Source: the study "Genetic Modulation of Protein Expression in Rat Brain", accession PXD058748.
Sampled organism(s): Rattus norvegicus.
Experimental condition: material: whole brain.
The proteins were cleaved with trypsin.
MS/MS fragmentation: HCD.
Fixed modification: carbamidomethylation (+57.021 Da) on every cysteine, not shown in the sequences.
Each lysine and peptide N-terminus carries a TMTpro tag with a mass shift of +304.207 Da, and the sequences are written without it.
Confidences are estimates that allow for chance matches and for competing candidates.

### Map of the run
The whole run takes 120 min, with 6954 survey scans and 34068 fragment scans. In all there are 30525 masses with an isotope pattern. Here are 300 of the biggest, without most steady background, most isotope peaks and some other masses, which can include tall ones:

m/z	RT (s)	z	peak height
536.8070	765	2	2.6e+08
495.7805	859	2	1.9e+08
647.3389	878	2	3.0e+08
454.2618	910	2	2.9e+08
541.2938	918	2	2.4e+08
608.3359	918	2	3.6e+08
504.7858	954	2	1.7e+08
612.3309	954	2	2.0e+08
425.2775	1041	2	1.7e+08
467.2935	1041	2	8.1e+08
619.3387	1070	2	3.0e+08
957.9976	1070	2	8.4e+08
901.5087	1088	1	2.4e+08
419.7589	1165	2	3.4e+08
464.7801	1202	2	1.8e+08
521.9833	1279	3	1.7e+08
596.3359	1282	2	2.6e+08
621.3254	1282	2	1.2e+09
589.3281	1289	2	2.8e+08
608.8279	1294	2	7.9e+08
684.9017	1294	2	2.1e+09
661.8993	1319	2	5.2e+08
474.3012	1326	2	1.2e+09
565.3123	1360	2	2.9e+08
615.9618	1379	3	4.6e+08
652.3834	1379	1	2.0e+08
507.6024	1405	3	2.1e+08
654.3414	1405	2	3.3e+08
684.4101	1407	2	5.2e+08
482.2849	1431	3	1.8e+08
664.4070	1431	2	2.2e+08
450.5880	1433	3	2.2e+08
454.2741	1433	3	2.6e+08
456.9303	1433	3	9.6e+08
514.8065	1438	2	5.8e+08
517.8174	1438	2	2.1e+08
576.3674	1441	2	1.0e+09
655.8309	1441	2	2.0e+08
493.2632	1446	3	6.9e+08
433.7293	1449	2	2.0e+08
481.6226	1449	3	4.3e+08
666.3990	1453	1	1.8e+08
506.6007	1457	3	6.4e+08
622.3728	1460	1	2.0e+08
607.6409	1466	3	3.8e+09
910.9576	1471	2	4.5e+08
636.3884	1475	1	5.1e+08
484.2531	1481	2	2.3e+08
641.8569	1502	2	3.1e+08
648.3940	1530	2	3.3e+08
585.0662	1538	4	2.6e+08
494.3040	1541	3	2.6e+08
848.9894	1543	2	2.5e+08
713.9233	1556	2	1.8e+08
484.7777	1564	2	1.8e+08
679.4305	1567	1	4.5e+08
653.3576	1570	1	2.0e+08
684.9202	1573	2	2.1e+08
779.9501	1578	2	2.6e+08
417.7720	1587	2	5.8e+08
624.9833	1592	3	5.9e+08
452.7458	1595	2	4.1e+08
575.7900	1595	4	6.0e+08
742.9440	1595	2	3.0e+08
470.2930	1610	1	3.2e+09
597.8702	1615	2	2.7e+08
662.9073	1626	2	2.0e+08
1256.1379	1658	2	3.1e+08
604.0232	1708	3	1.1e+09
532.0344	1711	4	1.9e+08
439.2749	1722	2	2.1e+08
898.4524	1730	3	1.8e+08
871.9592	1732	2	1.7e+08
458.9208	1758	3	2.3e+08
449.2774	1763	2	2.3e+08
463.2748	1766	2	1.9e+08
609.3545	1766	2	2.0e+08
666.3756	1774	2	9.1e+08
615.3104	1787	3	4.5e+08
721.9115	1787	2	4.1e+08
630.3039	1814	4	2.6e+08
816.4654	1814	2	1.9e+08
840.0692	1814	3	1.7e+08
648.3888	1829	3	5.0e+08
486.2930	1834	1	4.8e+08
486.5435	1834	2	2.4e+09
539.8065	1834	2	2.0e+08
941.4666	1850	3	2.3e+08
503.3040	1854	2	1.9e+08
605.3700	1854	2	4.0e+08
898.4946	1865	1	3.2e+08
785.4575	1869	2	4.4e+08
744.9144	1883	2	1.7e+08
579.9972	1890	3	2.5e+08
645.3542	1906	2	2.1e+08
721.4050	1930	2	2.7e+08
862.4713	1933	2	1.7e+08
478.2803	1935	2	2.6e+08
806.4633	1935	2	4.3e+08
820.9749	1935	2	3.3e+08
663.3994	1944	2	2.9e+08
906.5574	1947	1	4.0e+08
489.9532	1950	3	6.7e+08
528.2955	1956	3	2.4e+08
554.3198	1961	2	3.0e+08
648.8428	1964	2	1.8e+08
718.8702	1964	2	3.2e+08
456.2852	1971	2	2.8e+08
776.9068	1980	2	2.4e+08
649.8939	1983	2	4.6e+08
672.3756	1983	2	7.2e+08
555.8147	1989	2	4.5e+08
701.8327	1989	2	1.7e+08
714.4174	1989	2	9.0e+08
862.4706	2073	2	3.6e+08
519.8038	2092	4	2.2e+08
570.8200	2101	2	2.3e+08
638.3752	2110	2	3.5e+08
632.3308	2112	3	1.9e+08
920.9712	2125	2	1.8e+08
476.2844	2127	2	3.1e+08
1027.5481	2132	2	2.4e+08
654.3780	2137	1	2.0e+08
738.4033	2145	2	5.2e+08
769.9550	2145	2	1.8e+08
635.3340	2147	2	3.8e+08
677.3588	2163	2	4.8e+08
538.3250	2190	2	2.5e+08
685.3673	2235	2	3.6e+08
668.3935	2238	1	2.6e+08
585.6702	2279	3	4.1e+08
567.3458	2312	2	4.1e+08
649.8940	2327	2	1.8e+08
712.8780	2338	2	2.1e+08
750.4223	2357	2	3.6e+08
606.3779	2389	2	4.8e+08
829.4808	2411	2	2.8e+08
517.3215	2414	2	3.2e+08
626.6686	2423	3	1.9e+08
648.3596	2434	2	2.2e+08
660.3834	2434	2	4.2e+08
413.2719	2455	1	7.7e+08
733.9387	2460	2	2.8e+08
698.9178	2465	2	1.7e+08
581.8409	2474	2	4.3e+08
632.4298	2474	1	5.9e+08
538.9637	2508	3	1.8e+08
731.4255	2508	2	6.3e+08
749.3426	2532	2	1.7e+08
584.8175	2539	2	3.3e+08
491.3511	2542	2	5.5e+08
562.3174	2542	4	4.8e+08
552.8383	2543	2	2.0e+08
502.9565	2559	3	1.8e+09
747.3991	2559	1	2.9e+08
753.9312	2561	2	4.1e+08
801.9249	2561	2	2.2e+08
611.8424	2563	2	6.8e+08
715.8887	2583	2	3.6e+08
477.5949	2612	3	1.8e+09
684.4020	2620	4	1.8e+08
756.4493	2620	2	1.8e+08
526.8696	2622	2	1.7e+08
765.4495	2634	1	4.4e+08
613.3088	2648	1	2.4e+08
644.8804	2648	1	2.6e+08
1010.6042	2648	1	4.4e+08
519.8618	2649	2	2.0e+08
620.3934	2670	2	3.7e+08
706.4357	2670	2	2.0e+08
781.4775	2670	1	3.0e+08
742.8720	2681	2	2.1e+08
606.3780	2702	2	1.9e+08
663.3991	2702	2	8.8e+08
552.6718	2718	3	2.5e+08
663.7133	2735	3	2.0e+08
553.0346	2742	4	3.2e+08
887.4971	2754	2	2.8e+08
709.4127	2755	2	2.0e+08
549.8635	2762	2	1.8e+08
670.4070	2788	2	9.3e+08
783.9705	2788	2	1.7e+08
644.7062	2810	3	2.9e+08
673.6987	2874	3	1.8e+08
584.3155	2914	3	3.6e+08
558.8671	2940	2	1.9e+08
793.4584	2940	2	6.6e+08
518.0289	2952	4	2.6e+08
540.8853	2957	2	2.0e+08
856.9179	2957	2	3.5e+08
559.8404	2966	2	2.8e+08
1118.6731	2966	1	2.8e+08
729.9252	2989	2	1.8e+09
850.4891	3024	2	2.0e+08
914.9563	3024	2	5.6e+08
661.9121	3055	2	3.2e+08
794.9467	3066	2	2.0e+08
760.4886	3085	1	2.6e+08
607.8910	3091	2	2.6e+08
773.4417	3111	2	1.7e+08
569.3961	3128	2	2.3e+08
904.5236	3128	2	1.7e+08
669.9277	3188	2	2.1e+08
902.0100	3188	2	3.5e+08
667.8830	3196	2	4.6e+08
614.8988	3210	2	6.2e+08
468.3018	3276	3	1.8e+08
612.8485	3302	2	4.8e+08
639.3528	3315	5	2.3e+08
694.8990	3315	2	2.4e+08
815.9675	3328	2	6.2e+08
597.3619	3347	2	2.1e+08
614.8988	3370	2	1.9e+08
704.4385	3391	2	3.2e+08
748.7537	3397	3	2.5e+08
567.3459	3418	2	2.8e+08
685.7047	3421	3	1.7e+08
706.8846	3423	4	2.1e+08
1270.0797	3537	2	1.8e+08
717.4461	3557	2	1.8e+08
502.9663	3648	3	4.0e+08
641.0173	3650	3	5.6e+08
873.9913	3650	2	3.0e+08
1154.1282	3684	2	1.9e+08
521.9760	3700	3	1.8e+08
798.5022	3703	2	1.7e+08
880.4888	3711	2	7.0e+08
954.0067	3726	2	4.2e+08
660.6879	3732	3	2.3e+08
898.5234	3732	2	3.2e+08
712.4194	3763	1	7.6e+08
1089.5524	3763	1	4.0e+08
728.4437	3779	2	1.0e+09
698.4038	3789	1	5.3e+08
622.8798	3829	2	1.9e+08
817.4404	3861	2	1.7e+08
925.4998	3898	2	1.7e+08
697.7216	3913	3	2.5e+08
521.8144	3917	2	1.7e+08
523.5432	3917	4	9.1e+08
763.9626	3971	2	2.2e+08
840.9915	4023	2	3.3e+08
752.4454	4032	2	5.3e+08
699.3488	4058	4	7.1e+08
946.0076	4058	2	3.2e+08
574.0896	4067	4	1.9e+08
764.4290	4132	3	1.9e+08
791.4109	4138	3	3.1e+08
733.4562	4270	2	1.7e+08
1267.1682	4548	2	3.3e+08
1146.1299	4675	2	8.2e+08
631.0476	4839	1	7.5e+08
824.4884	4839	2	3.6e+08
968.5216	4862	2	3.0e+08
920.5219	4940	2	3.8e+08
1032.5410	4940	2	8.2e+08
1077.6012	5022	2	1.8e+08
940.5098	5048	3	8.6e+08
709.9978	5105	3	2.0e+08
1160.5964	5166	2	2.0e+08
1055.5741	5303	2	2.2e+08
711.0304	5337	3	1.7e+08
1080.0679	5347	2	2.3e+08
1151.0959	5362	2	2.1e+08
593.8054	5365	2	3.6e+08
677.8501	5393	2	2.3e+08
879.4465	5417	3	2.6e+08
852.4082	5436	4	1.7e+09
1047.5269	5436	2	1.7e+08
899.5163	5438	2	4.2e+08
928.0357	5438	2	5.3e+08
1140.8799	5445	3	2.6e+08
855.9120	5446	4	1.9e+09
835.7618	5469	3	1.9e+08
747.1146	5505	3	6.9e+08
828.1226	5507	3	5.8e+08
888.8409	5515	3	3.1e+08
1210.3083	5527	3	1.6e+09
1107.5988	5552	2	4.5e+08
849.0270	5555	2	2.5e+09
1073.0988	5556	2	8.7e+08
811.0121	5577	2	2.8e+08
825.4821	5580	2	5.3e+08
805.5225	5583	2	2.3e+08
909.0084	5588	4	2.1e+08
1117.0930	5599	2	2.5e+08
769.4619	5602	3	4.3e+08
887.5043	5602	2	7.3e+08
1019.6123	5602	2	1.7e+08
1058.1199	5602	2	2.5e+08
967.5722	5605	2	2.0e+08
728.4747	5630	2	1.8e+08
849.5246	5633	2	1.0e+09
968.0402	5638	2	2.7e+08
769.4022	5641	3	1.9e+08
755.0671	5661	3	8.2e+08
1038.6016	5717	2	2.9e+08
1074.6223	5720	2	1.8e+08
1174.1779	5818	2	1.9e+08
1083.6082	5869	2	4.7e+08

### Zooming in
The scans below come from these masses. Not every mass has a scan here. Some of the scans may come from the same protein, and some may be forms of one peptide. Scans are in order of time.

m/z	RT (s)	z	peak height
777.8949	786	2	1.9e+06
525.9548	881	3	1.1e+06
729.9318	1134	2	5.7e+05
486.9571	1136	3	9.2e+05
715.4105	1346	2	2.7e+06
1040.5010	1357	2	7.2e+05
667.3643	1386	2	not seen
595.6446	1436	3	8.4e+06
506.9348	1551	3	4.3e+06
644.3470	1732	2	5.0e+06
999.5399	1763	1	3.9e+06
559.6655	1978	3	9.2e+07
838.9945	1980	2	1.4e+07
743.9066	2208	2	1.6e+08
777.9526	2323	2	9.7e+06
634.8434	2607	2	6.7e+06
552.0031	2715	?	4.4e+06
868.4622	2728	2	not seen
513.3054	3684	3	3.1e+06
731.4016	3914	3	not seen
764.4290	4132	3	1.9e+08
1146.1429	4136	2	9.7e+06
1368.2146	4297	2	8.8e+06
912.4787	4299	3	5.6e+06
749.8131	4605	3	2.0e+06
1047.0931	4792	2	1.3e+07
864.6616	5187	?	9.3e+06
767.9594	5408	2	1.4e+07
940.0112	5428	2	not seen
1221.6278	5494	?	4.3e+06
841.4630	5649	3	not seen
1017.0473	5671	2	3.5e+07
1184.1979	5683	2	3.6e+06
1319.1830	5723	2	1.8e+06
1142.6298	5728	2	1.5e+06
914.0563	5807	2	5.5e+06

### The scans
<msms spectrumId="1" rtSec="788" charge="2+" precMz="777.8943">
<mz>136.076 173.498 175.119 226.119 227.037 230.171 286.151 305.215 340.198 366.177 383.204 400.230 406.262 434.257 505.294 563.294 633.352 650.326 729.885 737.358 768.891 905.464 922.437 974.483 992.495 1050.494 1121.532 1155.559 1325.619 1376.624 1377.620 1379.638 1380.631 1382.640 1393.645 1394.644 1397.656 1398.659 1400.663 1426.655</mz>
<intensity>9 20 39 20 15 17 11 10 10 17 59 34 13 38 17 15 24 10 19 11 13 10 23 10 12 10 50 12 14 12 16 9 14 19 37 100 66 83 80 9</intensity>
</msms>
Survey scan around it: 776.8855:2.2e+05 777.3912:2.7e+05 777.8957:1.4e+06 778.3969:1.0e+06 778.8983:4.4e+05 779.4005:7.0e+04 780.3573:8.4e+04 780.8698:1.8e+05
Proposed peptide: EAQGQSSYPQR [99%]
From: Regulating synaptic membrane exocytosis protein 2 (Rims2, Q9JIS1)
Fragment ions:
- y1, 175.119
- y3, 400.230
- y4, 563.294
- y5, 650.326
- y6, 737.358
- y8, 922.437
- y9, 1050.494
- y10, 1121.532
- b1, 434.257
- b2, 505.294
- b3, 633.352
- b6, 905.464
- b7, 992.495
- b8, 1155.559
- y2-NH3, 286.151
- y3-NH3, 383.204
- b7-H2O, 974.483
- a1, 406.262
- precursor-H2O^2+, 768.891
- internal-PQ, 226.119
- imm. Y, 136.076
- tag ion, 305.215

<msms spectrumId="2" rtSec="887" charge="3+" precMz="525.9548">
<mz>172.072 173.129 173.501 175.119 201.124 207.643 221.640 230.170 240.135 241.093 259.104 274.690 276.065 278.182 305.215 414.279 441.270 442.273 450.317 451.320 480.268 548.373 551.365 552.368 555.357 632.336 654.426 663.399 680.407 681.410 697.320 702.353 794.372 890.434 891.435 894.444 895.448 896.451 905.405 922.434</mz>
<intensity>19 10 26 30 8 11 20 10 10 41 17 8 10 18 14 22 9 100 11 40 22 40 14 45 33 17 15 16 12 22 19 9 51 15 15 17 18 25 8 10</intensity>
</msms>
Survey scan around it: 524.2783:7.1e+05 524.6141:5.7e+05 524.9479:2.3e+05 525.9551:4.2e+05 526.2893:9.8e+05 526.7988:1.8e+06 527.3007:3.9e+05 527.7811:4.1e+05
Proposed peptide: HIVQPGCPAHR [99%]
From: Dephospho-CoA kinase domain-containing protein (Dcakd, Q6AY55)
Fragment ions:
- y1, 175.119
- y4, 480.268
- y6, 697.320
- y7, 794.372
- y8, 922.434
- b1, 442.273
- b1^2+, 221.640
- b2, 555.357
- b2^2+, 278.182
- b3, 654.426
- y8-NH3, 905.405
- a1, 414.279
- tag ion, 305.215

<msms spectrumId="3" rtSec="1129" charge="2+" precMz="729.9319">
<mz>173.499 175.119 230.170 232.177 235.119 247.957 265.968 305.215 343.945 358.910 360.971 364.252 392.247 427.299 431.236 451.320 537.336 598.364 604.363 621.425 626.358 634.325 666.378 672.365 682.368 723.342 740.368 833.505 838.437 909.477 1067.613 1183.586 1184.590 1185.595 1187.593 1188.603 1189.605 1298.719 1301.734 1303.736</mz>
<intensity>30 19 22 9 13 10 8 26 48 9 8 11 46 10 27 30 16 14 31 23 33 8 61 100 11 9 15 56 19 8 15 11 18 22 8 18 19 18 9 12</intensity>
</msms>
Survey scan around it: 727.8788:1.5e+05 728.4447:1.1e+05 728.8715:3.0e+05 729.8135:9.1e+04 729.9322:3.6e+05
Proposed peptide: SPHPDAVK [95%]
From: Rap1 GTPase-activating protein (Rap1gap, A0A8I5ZN32)
Fragment ions:
- y1, 451.320
- y3, 621.425
- y5, 833.505
- y7, 1067.613
- b1, 392.247
- b3, 626.358
- b5, 838.437
- b6, 909.477
- a1, 364.252
- a3, 598.364
- tag ion, 305.215

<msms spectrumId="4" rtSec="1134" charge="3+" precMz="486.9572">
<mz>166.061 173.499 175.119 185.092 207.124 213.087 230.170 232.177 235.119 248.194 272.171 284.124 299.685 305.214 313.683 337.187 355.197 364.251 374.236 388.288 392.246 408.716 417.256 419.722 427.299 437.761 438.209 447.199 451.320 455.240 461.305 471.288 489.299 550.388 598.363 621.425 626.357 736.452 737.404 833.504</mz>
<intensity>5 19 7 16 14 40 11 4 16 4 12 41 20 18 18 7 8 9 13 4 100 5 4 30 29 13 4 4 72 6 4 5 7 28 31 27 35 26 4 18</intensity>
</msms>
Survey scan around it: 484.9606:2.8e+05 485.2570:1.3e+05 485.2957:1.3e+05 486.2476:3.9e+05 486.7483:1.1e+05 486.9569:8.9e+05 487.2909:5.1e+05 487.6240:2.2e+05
The same neutral mass as scan 3, in a different charge state and at about the same time. Shared peaks include scan 3's b1, b3, y1, y3 and y5.
Proposed peptide: SPHPDAVK [99%]
From: Rap1 GTPase-activating protein (Rap1gap, A0A8I5ZN32)
Fragment ions:
- y1, 451.320
- y2, 550.388
- y3, 621.425
- y4, 736.452
- y5, 833.504
- y5^2+, 417.256
- b1, 392.246
- b2, 489.299
- b3, 626.357
- b3^2+, 313.683
- b5^2+, 419.722
- b6^2+, 455.240
- b2-H2O, 471.288
- a1, 364.251
- a2, 461.305
- a3, 598.363
- internal-PD-CO, 185.092
- internal-PH-CO, 207.124
- internal-PD, 213.087
- internal-PH, 235.119
- internal-PDA, 284.124
- internal-PHPD, 447.199
- tag ion, 305.214

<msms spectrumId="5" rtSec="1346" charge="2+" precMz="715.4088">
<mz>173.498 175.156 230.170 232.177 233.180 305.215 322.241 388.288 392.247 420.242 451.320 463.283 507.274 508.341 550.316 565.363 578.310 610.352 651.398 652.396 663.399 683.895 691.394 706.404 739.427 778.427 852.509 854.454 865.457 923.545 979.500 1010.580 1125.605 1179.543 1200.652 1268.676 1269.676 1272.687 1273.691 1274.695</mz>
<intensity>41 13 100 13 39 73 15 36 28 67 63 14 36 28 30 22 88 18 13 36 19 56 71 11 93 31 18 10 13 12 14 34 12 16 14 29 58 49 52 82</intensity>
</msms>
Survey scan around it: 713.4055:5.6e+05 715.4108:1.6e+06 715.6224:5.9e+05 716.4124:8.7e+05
Proposed peptide: DSAISSNK [99%]
From: Triple functional domain protein (Trio, F1M0Z1)
Fragment ions:
- y1, 451.320
- y2, 565.363
- y3, 652.396
- y4, 739.427
- y5, 852.509
- y6, 923.545
- y7, 1010.580
- b1, 420.242
- b2, 507.274
- b3, 578.310
- b4, 691.394
- b5, 778.427
- b6, 865.457
- b7, 979.500
- a1, 392.247
- a3, 550.316
- a4, 663.399
- precursor-H2O^2+, 706.404
- tag ion, 305.215

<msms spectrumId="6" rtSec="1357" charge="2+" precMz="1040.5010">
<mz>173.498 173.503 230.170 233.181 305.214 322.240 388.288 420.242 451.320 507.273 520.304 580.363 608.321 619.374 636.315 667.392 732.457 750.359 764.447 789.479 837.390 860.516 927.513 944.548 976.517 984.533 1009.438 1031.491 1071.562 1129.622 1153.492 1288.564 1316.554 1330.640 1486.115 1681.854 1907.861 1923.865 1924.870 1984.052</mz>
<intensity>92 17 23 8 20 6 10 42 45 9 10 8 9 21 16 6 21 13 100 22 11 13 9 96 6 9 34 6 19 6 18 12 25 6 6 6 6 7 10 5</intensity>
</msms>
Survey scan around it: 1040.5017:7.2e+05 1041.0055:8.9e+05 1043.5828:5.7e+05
Proposed peptide: DSENSGDSGYPSEK [99%]
From: Eukaryotic elongation factor 2 kinase (Eef2k, P70531)
Fragment ions:
- y1, 451.320
- y2, 580.363
- y3, 667.392
- y4, 764.447
- y5, 927.513
- y6, 984.533
- y7, 1071.562
- y10, 1330.640
- b1, 420.242
- b2, 507.273
- b3, 636.315
- b4, 750.359
- b5, 837.390
- b7, 1009.438
- b9, 1153.492
- b10, 1316.554
- a3, 608.321
- a10, 1288.564
- precursor-H2O^2+, 1031.491
- tag ion, 305.214

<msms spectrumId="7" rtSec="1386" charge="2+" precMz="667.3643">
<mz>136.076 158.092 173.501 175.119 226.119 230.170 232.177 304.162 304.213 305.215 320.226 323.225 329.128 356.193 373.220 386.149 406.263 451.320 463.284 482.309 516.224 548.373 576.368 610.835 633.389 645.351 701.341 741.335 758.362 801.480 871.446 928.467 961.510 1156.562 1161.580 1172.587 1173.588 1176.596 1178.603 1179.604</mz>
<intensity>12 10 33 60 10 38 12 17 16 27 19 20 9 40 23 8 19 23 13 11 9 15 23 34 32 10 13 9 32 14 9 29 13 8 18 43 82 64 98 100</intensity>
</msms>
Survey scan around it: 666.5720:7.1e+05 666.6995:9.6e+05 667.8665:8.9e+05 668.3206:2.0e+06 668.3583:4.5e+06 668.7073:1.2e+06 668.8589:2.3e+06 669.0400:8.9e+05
Proposed peptide: GTLGPM[Oxidation]GAPGR [70%]; TGLGPM[Oxidation]GAPGR [15%]
From: Collagen alpha-1(XXVII) chain (Col27a1, Q80ZF0), if the peptide is right
Fragment ions (top candidate):
- y1, 175.119
- y7, 701.341
- y8, 758.362
- y9, 871.446
- b2, 463.284
- b3, 576.368
- b4, 633.389
- y1-NH3, 158.092
- y8-NH3, 741.335
- a3, 548.373
- internal-GAP, 226.119
- tag ion, 305.215

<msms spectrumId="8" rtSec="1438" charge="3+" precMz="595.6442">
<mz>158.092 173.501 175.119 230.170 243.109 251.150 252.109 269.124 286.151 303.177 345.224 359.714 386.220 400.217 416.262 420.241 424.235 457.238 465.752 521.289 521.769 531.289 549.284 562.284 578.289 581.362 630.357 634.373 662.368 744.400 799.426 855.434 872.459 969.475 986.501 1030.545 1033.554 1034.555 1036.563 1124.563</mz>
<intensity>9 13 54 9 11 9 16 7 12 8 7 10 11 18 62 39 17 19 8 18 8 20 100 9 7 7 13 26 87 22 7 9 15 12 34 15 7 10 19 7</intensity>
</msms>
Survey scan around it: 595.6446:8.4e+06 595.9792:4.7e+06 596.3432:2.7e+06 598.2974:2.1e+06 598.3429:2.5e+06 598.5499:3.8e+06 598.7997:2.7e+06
Proposed peptide: DELHNQNVDLQR [99%]
From: Dixin (Dixdc1, Q2VUH7)
Fragment ions:
- y1, 175.119
- y2, 303.177
- y3, 416.262
- y4, 531.289
- y5, 630.357
- y6, 744.400
- y7, 872.459
- y8, 986.501
- y9^2+, 562.284
- b1, 420.241
- b2, 549.284
- b3, 662.368
- b4, 799.426
- b4^2+, 400.217
- b5^2+, 457.238
- b7^2+, 578.289
- y1-NH3, 158.092
- y2-NH3, 286.151
- y7-NH3, 855.434
- y8-NH3, 969.475
- a2, 521.289
- a3, 634.373
- internal-NQ, 243.109
- internal-LH, 251.150
- internal-HN, 252.109

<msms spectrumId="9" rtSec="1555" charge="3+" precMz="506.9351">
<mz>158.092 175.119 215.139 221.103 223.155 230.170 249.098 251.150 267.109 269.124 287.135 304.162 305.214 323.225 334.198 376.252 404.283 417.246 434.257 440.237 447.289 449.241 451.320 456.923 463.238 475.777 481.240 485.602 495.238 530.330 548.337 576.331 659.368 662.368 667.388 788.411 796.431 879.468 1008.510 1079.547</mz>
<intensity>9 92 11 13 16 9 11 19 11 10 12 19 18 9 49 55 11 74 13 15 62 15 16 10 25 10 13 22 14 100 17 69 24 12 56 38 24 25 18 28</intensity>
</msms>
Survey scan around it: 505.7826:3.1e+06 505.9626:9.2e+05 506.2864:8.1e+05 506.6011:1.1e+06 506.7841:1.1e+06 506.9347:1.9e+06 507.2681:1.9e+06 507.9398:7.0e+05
Proposed peptide: AAEM[Oxidation]EHLLER [99%]
From: E3 ubiquitin-protein ligase synoviolin (Syvn1, A6HZC0)
Fragment ions:
- y1, 175.119
- y2, 304.162
- y3, 417.246
- y4, 530.330
- y5, 667.388
- y5^2+, 334.198
- y6, 796.431
- b1, 376.252
- b2, 447.289
- b3, 576.331
- b6^2+, 495.238
- y1-NH3, 158.092
- y2-NH3, 287.135
- y7-CH4SO, 879.468
- y8-CH4SO, 1008.510
- y9-CH4SO, 1079.547
- b4-CH4SO, 659.368
- b5-CH4SO, 788.411
- a3, 548.337
- precursor-CH4SO^3+, 485.602
- internal-HL-CO, 223.155
- internal-EH-H2O, 249.098
- internal-HL, 251.150
- internal-EH, 267.109
- tag ion, 305.214

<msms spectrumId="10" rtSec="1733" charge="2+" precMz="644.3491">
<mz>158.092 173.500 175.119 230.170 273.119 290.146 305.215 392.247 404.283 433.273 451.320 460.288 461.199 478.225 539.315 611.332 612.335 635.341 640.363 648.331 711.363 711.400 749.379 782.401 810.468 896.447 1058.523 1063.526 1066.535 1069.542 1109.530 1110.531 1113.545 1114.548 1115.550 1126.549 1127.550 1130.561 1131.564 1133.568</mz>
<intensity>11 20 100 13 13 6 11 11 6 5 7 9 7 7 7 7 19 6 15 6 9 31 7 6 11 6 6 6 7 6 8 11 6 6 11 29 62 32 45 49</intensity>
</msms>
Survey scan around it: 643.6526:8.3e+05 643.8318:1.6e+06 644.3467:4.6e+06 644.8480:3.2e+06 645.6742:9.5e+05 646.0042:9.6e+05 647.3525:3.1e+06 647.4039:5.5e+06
Proposed peptide: SFTAVSTDR [99%]
From: Leucine-rich repeat LGI family, member 2 (Lgi2, B5DF14)
Fragment ions:
- y1, 175.119
- y2, 290.146
- y4, 478.225
- y6, 648.331
- y7, 749.379
- y8, 896.447
- b1, 392.247
- b2, 539.315
- b3, 640.363
- b4, 711.400
- b5, 810.468
- y1-NH3, 158.092
- y2-NH3, 273.119
- y4-NH3, 461.199
- precursor-H2O^2+, 635.341
- tag ion, 305.215

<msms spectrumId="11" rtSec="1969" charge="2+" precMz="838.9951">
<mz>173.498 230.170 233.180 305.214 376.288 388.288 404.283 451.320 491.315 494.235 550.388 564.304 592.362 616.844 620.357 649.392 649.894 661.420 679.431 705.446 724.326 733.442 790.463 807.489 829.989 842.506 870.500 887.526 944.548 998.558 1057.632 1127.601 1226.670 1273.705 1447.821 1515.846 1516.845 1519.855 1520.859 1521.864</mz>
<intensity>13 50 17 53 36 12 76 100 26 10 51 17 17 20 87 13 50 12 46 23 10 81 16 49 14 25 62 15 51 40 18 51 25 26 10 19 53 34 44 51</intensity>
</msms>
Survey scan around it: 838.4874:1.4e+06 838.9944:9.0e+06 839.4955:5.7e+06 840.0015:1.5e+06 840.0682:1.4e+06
Proposed peptide: VSELHQEVK [99%]
From: Protein kinase C and casein kinase substrate in neurons protein 1 (Pacsin1, Q9Z0W5)
Fragment ions:
- y1, 451.320
- y2, 550.388
- y3, 679.431
- y4, 807.489
- y5, 944.548
- y6, 1057.632
- y8, 1273.705
- b1, 404.283
- b2, 491.315
- b3, 620.357
- b4, 733.442
- b5, 870.500
- b6, 998.558
- b7, 1127.601
- b7^2+, 564.304
- b8, 1226.670
- y3-H2O, 661.420
- y4-NH3, 790.463
- a1, 376.288
- a3, 592.362
- a4, 705.446
- a5, 842.506
- precursor-H2O^2+, 829.989
- internal-HQEV, 494.235
- tag ion, 305.214

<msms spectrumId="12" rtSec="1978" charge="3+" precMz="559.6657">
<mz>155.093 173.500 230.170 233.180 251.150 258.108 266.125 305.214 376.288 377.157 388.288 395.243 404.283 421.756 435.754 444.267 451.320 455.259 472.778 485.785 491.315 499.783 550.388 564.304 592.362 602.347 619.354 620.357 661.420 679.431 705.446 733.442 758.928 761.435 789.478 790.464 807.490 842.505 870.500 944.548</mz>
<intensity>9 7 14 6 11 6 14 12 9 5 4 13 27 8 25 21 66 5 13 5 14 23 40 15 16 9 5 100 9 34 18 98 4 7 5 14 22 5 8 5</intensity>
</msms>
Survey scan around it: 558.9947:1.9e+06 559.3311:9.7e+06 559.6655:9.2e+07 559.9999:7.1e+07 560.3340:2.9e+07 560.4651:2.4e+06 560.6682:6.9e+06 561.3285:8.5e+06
The same neutral mass as scan 11, in a different charge state and at about the same time. Recurring here: that scan's b4, b5, b7^2+, y1, y2, y3, y4 and y5.
Proposed peptide: VSELHQEVK [99%]
From: Protein kinase C and casein kinase substrate in neurons protein 1 (Pacsin1, Q9Z0W5)
Fragment ions:
- y1, 451.320
- y2, 550.388
- y3, 679.431
- y4, 807.490
- y5, 944.548
- y5^2+, 472.778
- b1, 404.283
- b2, 491.315
- b3, 620.357
- b4, 733.442
- b5, 870.500
- b5^2+, 435.754
- b6^2+, 499.783
- b7^2+, 564.304
- y3-H2O, 661.420
- y4-H2O, 789.478
- y4-NH3, 790.464
- y4-H2O^2+, 395.243
- b3-H2O, 602.347
- a1, 376.288
- a3, 592.362
- a4, 705.446
- a5, 842.505
- internal-LH, 251.150
- internal-QE, 258.108
- internal-HQ, 266.125
- tag ion, 305.214

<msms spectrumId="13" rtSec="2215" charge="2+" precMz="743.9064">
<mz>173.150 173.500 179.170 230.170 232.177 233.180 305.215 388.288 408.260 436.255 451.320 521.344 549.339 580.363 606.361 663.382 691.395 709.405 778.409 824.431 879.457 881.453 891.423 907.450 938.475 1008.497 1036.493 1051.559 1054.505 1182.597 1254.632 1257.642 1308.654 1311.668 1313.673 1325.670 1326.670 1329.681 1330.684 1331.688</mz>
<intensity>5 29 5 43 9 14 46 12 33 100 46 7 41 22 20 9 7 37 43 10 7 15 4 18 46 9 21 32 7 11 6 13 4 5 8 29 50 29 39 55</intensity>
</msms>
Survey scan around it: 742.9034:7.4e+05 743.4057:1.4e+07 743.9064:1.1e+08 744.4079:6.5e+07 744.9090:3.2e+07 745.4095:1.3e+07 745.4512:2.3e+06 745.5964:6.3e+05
Proposed peptide: MLGGDEEK [99%]
From: Complexin-1 (Cplx1, P63041)
Fragment ions:
- y1, 451.320
- y2, 580.363
- y3, 709.405
- y4, 824.431
- y5, 881.453
- y6, 938.475
- y7, 1051.559
- b1, 436.255
- b2, 549.339
- b3, 606.361
- b4, 663.382
- b5, 778.409
- b6, 907.450
- b7, 1036.493
- y3-H2O, 691.395
- a1, 408.260
- a2, 521.344
- a6, 879.457
- a7, 1008.497
- tag ion, 305.215

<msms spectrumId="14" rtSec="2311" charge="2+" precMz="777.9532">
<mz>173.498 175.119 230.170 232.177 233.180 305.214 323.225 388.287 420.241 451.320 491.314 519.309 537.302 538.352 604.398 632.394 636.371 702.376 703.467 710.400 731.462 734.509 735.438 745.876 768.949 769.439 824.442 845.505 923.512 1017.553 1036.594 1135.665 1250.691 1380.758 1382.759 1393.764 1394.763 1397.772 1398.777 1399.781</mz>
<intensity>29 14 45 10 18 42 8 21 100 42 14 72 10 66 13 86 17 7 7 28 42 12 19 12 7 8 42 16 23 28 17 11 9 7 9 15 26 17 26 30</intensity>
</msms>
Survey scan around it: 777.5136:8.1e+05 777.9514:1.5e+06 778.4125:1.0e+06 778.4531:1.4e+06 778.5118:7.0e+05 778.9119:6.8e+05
Proposed peptide: DVLVNGDSK [99%]
From: Serine/threonine-protein kinase MRCK alpha (Cdc42bpa, O54874)
Fragment ions:
- y1, 451.320
- y2, 538.352
- y4, 710.400
- y5, 824.442
- y6, 923.512
- y7, 1036.594
- y8, 1135.665
- b1, 420.241
- b2, 519.309
- b3, 632.394
- b4, 731.462
- b5, 845.505
- b7, 1017.553
- a2, 491.314
- a3, 604.398
- a4, 703.467
- precursor-H2O^2+, 768.949
- precursor-NH3^2+, 769.439
- tag ion, 305.214

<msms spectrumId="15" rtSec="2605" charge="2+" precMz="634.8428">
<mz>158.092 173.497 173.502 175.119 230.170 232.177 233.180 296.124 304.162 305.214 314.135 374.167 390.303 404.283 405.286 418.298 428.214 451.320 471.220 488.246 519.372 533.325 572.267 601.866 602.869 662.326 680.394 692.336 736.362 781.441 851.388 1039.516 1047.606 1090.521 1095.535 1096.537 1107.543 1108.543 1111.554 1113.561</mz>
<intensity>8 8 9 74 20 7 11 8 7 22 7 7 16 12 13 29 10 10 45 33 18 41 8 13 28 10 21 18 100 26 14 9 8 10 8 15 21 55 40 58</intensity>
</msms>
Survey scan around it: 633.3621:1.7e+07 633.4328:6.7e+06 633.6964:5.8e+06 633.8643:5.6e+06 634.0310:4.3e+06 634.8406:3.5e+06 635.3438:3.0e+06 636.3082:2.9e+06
Proposed peptide: IDFTPSER [99%]
From: Vacuolar protein sorting-associated protein 18 homolog (Vps18, F7F0E9)
Fragment ions:
- y1, 175.119
- y2, 304.162
- y4, 488.246
- y6, 736.362
- y7, 851.388
- b1, 418.298
- b2, 533.325
- b3, 680.394
- b4, 781.441
- y1-NH3, 158.092
- y3-NH3, 374.167
- y4-NH3, 471.220
- y5-NH3, 572.267
- a1, 390.303
- internal-PSE-H2O, 296.124
- internal-PSE, 314.135
- tag ion, 305.214

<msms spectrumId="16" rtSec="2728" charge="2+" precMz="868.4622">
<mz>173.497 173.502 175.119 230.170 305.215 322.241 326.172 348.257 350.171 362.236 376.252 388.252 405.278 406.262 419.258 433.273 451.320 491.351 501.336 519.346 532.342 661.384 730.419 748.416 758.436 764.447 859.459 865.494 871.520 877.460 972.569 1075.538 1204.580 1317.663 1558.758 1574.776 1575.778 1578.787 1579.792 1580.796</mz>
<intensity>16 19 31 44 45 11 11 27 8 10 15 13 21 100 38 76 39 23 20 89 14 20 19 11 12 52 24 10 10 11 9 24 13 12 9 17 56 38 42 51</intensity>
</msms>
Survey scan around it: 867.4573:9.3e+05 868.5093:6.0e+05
Proposed peptide: NIESEEQNLVTR [99%]
From: Delta(14)-sterol reductase LBR (Lbr, A6JGK3)
Fragment ions:
- y1, 175.119
- y6, 730.419
- y7, 859.459
- y9, 1075.538
- y10, 1204.580
- y11, 1317.663
- b1, 419.258
- b2, 532.342
- b3, 661.384
- b4, 748.416
- b5, 877.460
- tag ion, 305.215

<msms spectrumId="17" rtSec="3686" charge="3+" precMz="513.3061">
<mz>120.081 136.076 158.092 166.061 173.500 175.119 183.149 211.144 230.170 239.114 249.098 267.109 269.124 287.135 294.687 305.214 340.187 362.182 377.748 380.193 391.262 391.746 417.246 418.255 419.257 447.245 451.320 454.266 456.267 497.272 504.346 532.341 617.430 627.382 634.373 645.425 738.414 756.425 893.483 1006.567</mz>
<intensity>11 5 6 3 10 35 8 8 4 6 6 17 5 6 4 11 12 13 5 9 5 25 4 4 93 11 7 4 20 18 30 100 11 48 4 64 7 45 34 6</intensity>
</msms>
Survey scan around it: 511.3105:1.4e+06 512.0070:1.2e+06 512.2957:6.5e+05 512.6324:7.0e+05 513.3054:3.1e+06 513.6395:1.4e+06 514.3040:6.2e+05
Proposed peptide: NIIHELPLER [99%]
From: protein-serine/threonine phosphatase (Ssh2, A0ABK0L091)
Fragment ions:
- y1, 175.119
- y3, 417.246
- y5, 627.382
- y6, 756.425
- y7, 893.483
- y7^2+, 447.245
- y8, 1006.567
- b1, 419.257
- b2, 532.341
- b3, 645.425
- b4^2+, 391.746
- b5^2+, 456.267
- y1-NH3, 158.092
- y2-NH3, 287.135
- y4-NH3, 497.272
- y6-H2O, 738.414
- a1, 391.262
- a2, 504.346
- a3, 617.430
- internal-LP-CO, 183.149
- internal-LP, 211.144
- internal-HE-CO, 239.114
- internal-HE-H2O, 249.098
- internal-HE, 267.109
- internal-ELP, 340.187
- internal-IHE-H2O, 362.182
- internal-IHE, 380.193
- tag ion, 305.214

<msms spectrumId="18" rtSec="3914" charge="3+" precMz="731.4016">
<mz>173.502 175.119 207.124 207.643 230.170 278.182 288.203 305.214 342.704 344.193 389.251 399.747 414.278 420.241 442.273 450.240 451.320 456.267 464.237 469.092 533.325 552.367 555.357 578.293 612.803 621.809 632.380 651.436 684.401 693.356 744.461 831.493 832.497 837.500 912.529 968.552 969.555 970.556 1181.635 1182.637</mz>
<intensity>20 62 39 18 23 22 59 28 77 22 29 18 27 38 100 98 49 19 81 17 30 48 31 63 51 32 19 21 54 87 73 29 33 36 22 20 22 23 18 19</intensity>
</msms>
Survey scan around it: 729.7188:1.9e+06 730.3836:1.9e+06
Proposed peptide: DICPHLDSIGEVTK [99%]
From: Ubiquitin carboxyl-terminal hydrolase (Usp20, A6JU13)
Fragment ions:
- y1, 451.320
- y2, 552.367
- y3, 651.436
- y5, 837.500
- b1, 420.241
- b2, 533.325
- b3, 693.356
- b5^2+, 464.237
- b7^2+, 578.293
- b8^2+, 621.809
- b8-H2O^2+, 612.803
- tag ion, 305.214

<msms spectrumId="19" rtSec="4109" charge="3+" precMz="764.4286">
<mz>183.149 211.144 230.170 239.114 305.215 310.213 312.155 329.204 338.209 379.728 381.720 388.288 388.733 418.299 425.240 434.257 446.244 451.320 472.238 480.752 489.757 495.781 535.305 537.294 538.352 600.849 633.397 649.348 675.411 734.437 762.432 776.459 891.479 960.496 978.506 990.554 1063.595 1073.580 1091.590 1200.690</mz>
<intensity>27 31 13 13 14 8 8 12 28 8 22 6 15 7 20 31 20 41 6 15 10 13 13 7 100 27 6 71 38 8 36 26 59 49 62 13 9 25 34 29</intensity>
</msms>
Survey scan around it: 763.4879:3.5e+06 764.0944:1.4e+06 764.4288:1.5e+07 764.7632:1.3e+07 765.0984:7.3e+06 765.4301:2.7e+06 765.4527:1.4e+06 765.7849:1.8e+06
Proposed peptide: ETNLESLPLVDTHSK [99%]
From: Vimentin (Vim, P31000)
Fragment ions:
- y1, 451.320
- y2, 538.352
- y3, 675.411
- y3^2+, 338.209
- y4, 776.459
- y4^2+, 388.733
- y5^2+, 446.244
- y6, 990.554
- y6^2+, 495.781
- y8, 1200.690
- y8^2+, 600.849
- b1, 434.257
- b2, 535.305
- b3, 649.348
- b4, 762.432
- b5, 891.479
- b6, 978.506
- b7, 1091.590
- y3-H2O^2+, 329.204
- y4-H2O^2+, 379.728
- b6-H2O, 960.496
- b7-H2O, 1073.580
- a4, 734.437
- a7, 1063.595
- internal-LP-CO, 183.149
- internal-LP, 211.144
- internal-TH, 239.114
- internal-PLV, 310.213
- internal-PLVD, 425.240
- tag ion, 305.215

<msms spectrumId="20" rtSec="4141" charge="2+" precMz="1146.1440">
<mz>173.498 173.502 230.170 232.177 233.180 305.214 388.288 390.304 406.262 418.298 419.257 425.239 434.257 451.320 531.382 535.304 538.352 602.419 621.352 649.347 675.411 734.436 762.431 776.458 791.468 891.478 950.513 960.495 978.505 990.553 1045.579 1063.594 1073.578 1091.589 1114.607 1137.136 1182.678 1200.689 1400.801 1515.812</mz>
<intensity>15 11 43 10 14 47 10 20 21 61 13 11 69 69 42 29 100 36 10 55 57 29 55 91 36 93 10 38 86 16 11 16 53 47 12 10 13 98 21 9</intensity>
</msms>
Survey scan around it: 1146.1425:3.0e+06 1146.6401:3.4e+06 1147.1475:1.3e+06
The same neutral mass as scan 19, at another charge. The peaks in common include scan 19's b6, b7, y1, y2, y3, y4, y6 and y8.
Proposed peptide: ETNLESLPLVDTHSK [99%]
From: Vimentin (Vim, P31000)
Fragment ions:
- y1, 451.320
- y2, 538.352
- y3, 675.411
- y4, 776.458
- y6, 990.553
- y8, 1200.689
- b1, 434.257
- b2, 535.304
- b3, 649.347
- b4, 762.431
- b5, 891.478
- b6, 978.505
- b7, 1091.589
- b10, 1400.801
- b11, 1515.812
- y8-H2O, 1182.678
- b6-H2O, 960.495
- b7-H2O, 1073.578
- a1, 406.262
- a3, 621.352
- a4, 734.436
- a6, 950.513
- a7, 1063.594
- precursor-H2O^2+, 1137.136
- internal-PLVD, 425.239
- tag ion, 305.214

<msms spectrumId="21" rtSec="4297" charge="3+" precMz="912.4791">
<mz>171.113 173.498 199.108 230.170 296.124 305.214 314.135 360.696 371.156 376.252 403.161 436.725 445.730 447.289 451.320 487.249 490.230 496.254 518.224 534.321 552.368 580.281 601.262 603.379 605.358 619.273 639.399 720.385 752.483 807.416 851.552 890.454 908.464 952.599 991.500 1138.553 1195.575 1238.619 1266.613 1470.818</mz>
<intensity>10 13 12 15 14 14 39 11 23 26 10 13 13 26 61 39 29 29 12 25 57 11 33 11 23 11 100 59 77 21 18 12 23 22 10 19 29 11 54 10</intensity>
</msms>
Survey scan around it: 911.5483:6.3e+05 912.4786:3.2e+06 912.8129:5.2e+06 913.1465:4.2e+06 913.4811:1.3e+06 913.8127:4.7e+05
Proposed peptide: AASADSTTEGAPTDGFTVLSTK [99%]
From: Core histone macro-H2A.1 (Macroh2a1, Q02874)
Fragment ions:
- y1, 451.320
- y2, 552.368
- y3, 639.399
- y4, 752.483
- y5, 851.552
- y6, 952.599
- b1, 376.252
- b2, 447.289
- b3, 534.321
- b4, 605.358
- b5, 720.385
- b6, 807.416
- b7, 908.464
- b9, 1138.553
- b10, 1195.575
- b11, 1266.613
- b7-H2O, 890.454
- b8-H2O, 991.500
- a11, 1238.619
- internal-PT-CO, 171.113
- internal-PT, 199.108
- internal-PTD-H2O, 296.124
- internal-PTD, 314.135
- internal-PTDG, 371.156
- internal-PTDGF, 518.224
- internal-PTDGFT, 619.273
- tag ion, 305.214

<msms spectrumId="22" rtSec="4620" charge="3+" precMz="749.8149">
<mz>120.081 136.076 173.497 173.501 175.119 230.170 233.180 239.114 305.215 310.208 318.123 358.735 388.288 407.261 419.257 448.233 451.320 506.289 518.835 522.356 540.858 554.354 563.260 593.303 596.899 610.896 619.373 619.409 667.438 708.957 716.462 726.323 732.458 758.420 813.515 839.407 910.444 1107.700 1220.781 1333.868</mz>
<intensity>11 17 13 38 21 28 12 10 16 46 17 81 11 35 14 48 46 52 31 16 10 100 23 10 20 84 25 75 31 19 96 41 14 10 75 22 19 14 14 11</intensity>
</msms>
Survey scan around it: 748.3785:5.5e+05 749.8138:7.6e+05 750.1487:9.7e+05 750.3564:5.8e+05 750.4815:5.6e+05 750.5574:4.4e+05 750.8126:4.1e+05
Proposed peptide: GKLEAIITPPPAK [99%]
From: Core histone macro-H2A.1 (Macroh2a1, Q02874)
Fragment ions:
- y1, 451.320
- y2, 522.356
- y3, 619.409
- y3^2+, 310.208
- y4, 716.462
- y4^2+, 358.735
- y5, 813.515
- y5^2+, 407.261
- b4^2+, 518.835
- b5, 1107.700
- b5^2+, 554.354
- b6, 1220.781
- b6^2+, 610.896
- b7, 1333.868
- b7^2+, 667.438
- b8-H2O^2+, 708.957
- tag ion, 305.215

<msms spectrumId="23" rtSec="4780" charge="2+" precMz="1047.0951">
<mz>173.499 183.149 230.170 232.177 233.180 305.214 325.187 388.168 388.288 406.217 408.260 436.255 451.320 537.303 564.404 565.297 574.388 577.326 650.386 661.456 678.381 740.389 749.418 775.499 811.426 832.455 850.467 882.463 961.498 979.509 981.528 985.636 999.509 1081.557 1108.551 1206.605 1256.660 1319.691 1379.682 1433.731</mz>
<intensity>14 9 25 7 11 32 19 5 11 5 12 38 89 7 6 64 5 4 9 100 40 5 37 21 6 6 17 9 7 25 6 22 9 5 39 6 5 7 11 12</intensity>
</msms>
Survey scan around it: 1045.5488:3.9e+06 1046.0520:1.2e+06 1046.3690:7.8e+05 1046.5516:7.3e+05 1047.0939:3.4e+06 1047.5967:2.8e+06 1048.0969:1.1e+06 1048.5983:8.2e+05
Proposed peptide: MEIATEEPLNPIK [99%]
From: inorganic diphosphatase (Ppa2, D4A830)
Fragment ions:
- y1, 451.320
- y2, 564.404
- y3, 661.456
- y4, 775.499
- y6, 985.636
- b1, 436.255
- b2, 565.297
- b3, 678.381
- b4, 749.418
- b5, 850.467
- b6, 979.509
- b7, 1108.551
- b5-H2O, 832.455
- b6-H2O, 961.498
- a1, 408.260
- a2, 537.303
- a3, 650.386
- internal-PLN, 325.187
- tag ion, 305.214

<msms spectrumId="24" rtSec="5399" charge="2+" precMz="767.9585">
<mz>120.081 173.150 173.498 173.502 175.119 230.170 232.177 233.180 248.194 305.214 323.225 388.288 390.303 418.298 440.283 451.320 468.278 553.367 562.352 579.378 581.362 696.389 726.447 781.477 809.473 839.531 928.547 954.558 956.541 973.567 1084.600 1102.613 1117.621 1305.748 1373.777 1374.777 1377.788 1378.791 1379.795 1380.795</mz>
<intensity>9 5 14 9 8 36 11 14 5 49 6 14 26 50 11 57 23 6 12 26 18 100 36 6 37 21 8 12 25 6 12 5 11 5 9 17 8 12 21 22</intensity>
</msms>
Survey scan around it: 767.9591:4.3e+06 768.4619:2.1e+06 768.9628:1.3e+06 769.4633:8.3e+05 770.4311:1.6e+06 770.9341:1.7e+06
Proposed peptide: YLDLFQK [99%]
From: Exostosin-like 2 (Extl2, F7F8T0)
Fragment ions:
- y1, 451.320
- y2, 579.378
- y3, 726.447
- y4, 839.531
- y5, 954.558
- b1, 468.278
- b2, 581.362
- b3, 696.389
- b4, 809.473
- b5, 956.541
- b6, 1084.600
- y2-NH3, 562.352
- a1, 440.283
- a2, 553.367
- a4, 781.477
- a5, 928.547
- imm. F, 120.081
- tag ion, 305.214

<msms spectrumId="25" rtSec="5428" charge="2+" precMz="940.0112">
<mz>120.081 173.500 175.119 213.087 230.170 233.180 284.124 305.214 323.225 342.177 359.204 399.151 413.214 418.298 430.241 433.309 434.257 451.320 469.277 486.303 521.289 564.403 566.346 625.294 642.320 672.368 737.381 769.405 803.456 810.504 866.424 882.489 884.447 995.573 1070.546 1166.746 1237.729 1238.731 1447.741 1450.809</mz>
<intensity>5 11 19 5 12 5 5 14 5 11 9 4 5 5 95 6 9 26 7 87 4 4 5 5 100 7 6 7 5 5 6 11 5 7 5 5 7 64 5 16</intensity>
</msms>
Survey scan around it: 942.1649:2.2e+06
Proposed peptide: ESFTLLPDADPLTR [99%]
From: Junction mediating and regulatory protein, p53 cofactor (Jmy, M0R8J3)
Fragment ions:
- y1, 175.119
- y4, 486.303
- y6, 672.368
- y8, 884.447
- b1, 434.257
- b2, 521.289
- b4, 769.405
- b5, 882.489
- b6, 995.573
- y4-NH3, 469.277
- internal-PDA, 284.124
- internal-PDAD, 399.151
- imm. F, 120.081
- tag ion, 305.214

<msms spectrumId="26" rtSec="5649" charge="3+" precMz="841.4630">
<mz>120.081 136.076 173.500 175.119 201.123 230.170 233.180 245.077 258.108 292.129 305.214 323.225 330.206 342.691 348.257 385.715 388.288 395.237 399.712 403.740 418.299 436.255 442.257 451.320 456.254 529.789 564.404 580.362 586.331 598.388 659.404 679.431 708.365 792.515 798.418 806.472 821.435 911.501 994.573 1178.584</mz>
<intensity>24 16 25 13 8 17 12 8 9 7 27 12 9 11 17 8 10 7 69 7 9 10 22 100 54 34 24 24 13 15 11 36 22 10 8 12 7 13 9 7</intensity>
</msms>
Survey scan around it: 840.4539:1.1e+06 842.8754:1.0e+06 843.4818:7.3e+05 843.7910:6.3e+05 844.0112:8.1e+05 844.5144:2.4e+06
Proposed peptide: HQNNIFIEDISDIVEK [99%]
From: Rho guanine nucleotide exchange factor 26 (Arhgef26, D4A1D2)
Fragment ions:
- y1, 451.320
- y2, 580.362
- y3, 679.431
- y4, 792.515
- y6, 994.573
- b3^2+, 342.691
- b4, 798.418
- b4^2+, 399.712
- b5, 911.501
- b5^2+, 456.254
- b6^2+, 529.789
- b7^2+, 586.331
- b9^2+, 708.365
- internal-IS, 201.123
- internal-ED, 245.077
- imm. F, 120.081
- tag ion, 305.214

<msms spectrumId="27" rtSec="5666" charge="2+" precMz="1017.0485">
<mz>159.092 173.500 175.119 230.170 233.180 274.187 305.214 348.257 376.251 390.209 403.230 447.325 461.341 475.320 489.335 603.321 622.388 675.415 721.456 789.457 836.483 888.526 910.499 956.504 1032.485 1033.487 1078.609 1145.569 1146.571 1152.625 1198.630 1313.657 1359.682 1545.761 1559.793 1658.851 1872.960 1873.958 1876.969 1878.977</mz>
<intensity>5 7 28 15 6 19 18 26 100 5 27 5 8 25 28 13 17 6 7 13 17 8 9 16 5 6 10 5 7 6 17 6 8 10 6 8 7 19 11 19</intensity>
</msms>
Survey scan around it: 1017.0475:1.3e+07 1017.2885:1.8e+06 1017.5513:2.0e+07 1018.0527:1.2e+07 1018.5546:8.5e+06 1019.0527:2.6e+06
Proposed peptide: AIWNVINWENVSQR [99%]
From: Superoxide dismutase [Mn], mitochondrial (Sod2, P07895)
Fragment ions:
- y1, 175.119
- y3, 390.209
- y5, 603.321
- y8, 1032.485
- y9, 1145.569
- b1, 376.251
- b2, 489.335
- b3, 675.415
- b4, 789.457
- b5, 888.526
- a1, 348.257
- a2, 461.341
- imm. W, 159.092
- tag ion, 305.214
- y8 isotope, 1033.487

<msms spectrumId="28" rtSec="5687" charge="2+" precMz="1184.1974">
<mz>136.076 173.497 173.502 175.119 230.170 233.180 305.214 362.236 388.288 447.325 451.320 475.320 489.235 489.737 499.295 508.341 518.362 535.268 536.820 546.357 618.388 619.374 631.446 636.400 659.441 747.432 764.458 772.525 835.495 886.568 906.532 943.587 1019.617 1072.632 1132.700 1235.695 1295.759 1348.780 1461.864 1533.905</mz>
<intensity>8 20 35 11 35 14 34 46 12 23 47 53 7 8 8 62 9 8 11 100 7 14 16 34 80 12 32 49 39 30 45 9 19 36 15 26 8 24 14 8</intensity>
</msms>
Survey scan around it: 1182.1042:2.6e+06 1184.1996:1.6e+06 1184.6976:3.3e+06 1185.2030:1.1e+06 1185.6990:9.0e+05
Proposed peptide: GLALLNGEYLLAAQQGK [99%]
From: WD repeat-containing protein 18 (Wdr18, Q499N3)
Fragment ions:
- y1, 451.320
- y2, 508.341
- y3, 636.400
- y4, 764.458
- y5, 835.495
- y6, 906.532
- y7, 1019.617
- y8, 1132.700
- y9, 1295.759
- b1, 362.236
- b2, 475.320
- b3, 546.357
- b4, 659.441
- b5, 772.525
- b6, 886.568
- b7, 943.587
- b8, 1072.632
- b9, 1235.695
- b10, 1348.780
- b11, 1461.864
- y3-H2O, 618.388
- y3-NH3, 619.374
- y4-NH3, 747.432
- a2, 447.325
- a3, 518.362
- a4, 631.446
- imm. Y, 136.076
- tag ion, 305.214

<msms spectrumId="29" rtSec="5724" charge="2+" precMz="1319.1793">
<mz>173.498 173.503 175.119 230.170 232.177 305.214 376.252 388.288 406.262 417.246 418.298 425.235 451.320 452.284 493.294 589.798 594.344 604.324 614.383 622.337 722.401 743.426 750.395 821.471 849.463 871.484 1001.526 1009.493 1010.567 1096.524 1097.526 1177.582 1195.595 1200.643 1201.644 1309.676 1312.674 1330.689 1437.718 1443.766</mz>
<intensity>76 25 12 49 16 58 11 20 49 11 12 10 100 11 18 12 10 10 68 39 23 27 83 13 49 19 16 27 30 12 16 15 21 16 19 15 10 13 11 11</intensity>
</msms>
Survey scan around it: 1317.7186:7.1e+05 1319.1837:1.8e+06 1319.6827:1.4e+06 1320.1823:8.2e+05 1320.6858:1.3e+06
Proposed peptide: TSEQVCSVLESLEQEYK [99%]
From: Triple functional domain protein (Trio, F1M0Z1)
Fragment ions:
- y1, 451.320
- y2, 614.383
- y3, 743.426
- y4, 871.484
- y7, 1200.643
- b1, 406.262
- b2, 493.294
- b3, 622.337
- b4, 750.395
- b5, 849.463
- b6, 1009.493
- b7, 1096.524
- b8, 1195.595
- b10, 1437.718
- b3-H2O, 604.324
- b8-H2O, 1177.582
- a3, 594.344
- a4, 722.401
- a5, 821.471
- tag ion, 305.214
- b7 isotope, 1097.526
- y7 isotope, 1201.644

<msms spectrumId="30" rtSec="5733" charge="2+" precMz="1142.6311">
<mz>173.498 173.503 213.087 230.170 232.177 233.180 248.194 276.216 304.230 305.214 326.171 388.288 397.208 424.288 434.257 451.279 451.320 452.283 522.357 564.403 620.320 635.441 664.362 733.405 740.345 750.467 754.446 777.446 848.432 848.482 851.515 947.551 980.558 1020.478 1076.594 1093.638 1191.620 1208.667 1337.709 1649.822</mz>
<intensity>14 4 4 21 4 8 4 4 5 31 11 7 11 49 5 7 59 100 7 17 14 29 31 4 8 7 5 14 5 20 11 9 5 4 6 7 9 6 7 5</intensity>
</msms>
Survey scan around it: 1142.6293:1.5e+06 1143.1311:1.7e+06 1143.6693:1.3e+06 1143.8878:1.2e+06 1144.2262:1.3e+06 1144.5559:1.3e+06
Proposed peptide: FPDLAVEDLETDALK [99%]
From: protein-serine/threonine phosphatase (Ssh2, A0ABK0L091)
Fragment ions:
- y1, 451.320
- y2, 564.403
- y3, 635.441
- y4, 750.467
- y5, 851.515
- y6, 980.558
- y7, 1093.638
- y8, 1208.667
- y9, 1337.709
- b1, 452.283
- b3, 664.362
- b4, 777.446
- b5, 848.482
- b6, 947.551
- b7, 1076.594
- b8, 1191.620
- b12, 1649.822
- a1, 424.288
- internal-PD, 213.087
- internal-PDL, 326.171
- internal-PDLA, 397.208
- tag ion, 305.214

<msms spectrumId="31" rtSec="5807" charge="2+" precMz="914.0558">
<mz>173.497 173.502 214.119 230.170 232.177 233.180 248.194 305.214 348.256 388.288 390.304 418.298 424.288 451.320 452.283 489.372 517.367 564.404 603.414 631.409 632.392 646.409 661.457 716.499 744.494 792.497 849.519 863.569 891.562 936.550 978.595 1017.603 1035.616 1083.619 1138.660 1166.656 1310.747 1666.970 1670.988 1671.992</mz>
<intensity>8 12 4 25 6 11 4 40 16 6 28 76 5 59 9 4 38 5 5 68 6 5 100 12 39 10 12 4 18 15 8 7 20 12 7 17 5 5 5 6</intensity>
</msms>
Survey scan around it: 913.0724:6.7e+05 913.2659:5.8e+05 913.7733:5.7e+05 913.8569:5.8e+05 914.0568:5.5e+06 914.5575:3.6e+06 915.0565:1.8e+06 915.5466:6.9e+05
Proposed peptide: LVNIFSGMPLK [99%]
From: Exostosin-like 2 (Extl2, F7F8T0)
Fragment ions:
- y1, 451.320
- y2, 564.404
- y3, 661.457
- y4, 792.497
- y5, 849.519
- y6, 936.550
- y7, 1083.619
- y9, 1310.747
- b1, 418.298
- b2, 517.367
- b3, 631.409
- b4, 744.494
- b5, 891.562
- b6, 978.595
- b7, 1035.616
- b8, 1166.656
- b7-H2O, 1017.603
- a1, 390.304
- a2, 489.372
- a3, 603.414
- a4, 716.499
- a5, 863.569
- a8, 1138.660
- internal-VN, 214.119
- tag ion, 305.214

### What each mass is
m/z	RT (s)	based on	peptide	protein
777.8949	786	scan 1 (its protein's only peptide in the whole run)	EAQGQSSYPQR	Rims2 (rests on one peptide)
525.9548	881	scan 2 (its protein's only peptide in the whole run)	HIVQPGCPAHR	Dcakd (rests on one peptide)
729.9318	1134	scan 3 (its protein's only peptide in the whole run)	SPHPDAVK	Rap1gap (rests on one peptide)
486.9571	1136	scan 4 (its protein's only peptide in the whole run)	SPHPDAVK	Rap1gap (rests on one peptide)
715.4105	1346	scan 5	DSAISSNK	Trio
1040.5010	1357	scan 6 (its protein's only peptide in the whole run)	DSENSGDSGYPSEK	Eef2k (rests on one peptide)
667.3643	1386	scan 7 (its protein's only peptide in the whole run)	GTLGPM[Oxidation]GAPGR (uncertain)	Col27a1, if the peptide is right (rests on one peptide)
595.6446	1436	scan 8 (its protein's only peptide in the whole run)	DELHNQNVDLQR	Dixdc1 (rests on one peptide)
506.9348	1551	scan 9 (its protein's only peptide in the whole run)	AAEM[Oxidation]EHLLER	Syvn1 (rests on one peptide)
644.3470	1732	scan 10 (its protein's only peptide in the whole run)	SFTAVSTDR	Lgi2 (rests on one peptide)
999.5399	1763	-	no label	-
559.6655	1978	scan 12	VSELHQEVK	Pacsin1
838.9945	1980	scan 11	VSELHQEVK	Pacsin1
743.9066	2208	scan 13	MLGGDEEK	Cplx1
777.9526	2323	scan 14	DVLVNGDSK	Cdc42bpa
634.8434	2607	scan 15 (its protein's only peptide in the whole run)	IDFTPSER	Vps18 (rests on one peptide)
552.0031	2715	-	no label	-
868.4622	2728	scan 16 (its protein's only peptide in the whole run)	NIESEEQNLVTR	Lbr (rests on one peptide)
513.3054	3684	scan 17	NIIHELPLER	Ssh2
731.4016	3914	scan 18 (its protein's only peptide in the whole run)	DICPHLDSIGEVTK	Usp20 (rests on one peptide)
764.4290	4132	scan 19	ETNLESLPLVDTHSK	Vim
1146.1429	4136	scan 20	ETNLESLPLVDTHSK	Vim
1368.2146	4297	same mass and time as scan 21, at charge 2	AASADSTTEGAPTDGFTVLSTK	Macroh2a1
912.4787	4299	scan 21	AASADSTTEGAPTDGFTVLSTK	Macroh2a1
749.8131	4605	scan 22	GKLEAIITPPPAK	Macroh2a1
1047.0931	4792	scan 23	MEIATEEPLNPIK	Ppa2
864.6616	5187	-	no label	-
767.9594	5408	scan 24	YLDLFQK	Extl2
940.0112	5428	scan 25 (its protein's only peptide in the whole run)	ESFTLLPDADPLTR	Jmy (rests on one peptide)
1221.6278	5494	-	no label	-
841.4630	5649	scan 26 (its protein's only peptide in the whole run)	HQNNIFIEDISDIVEK	Arhgef26 (rests on one peptide)
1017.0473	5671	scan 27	AIWNVINWENVSQR	Sod2
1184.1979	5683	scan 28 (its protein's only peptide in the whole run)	GLALLNGEYLLAAQQGK	Wdr18 (rests on one peptide)
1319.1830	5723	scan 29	TSEQVCSVLESLEQEYK	Trio
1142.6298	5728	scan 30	FPDLAVEDLETDALK	Ssh2
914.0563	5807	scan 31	LVNIFSGMPLK	Extl2

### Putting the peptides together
- Scans 5 and 29: 2 peptides of Triple functional domain protein (Trio, F1M0Z1). These scans cover residues 740-747 and 1019-1035 of its 3100 residues.
- Scans 17 and 30: 2 peptides of protein-serine/threonine phosphatase (Ssh2, A0ABK0L091). These scans cover residues 616-630 and 810-819 of its 1450 residues.
- Scans 21 and 22: 2 peptides of Core histone macro-H2A.1 (Macroh2a1, Q02874). These scans cover residues 122-134 and 167-188 of its 368 residues.
- Scans 24 and 31: 2 peptides of Exostosin-like 2 (Extl2, F7F8T0). These scans cover residues 223-229 and 300-310 of its 330 residues.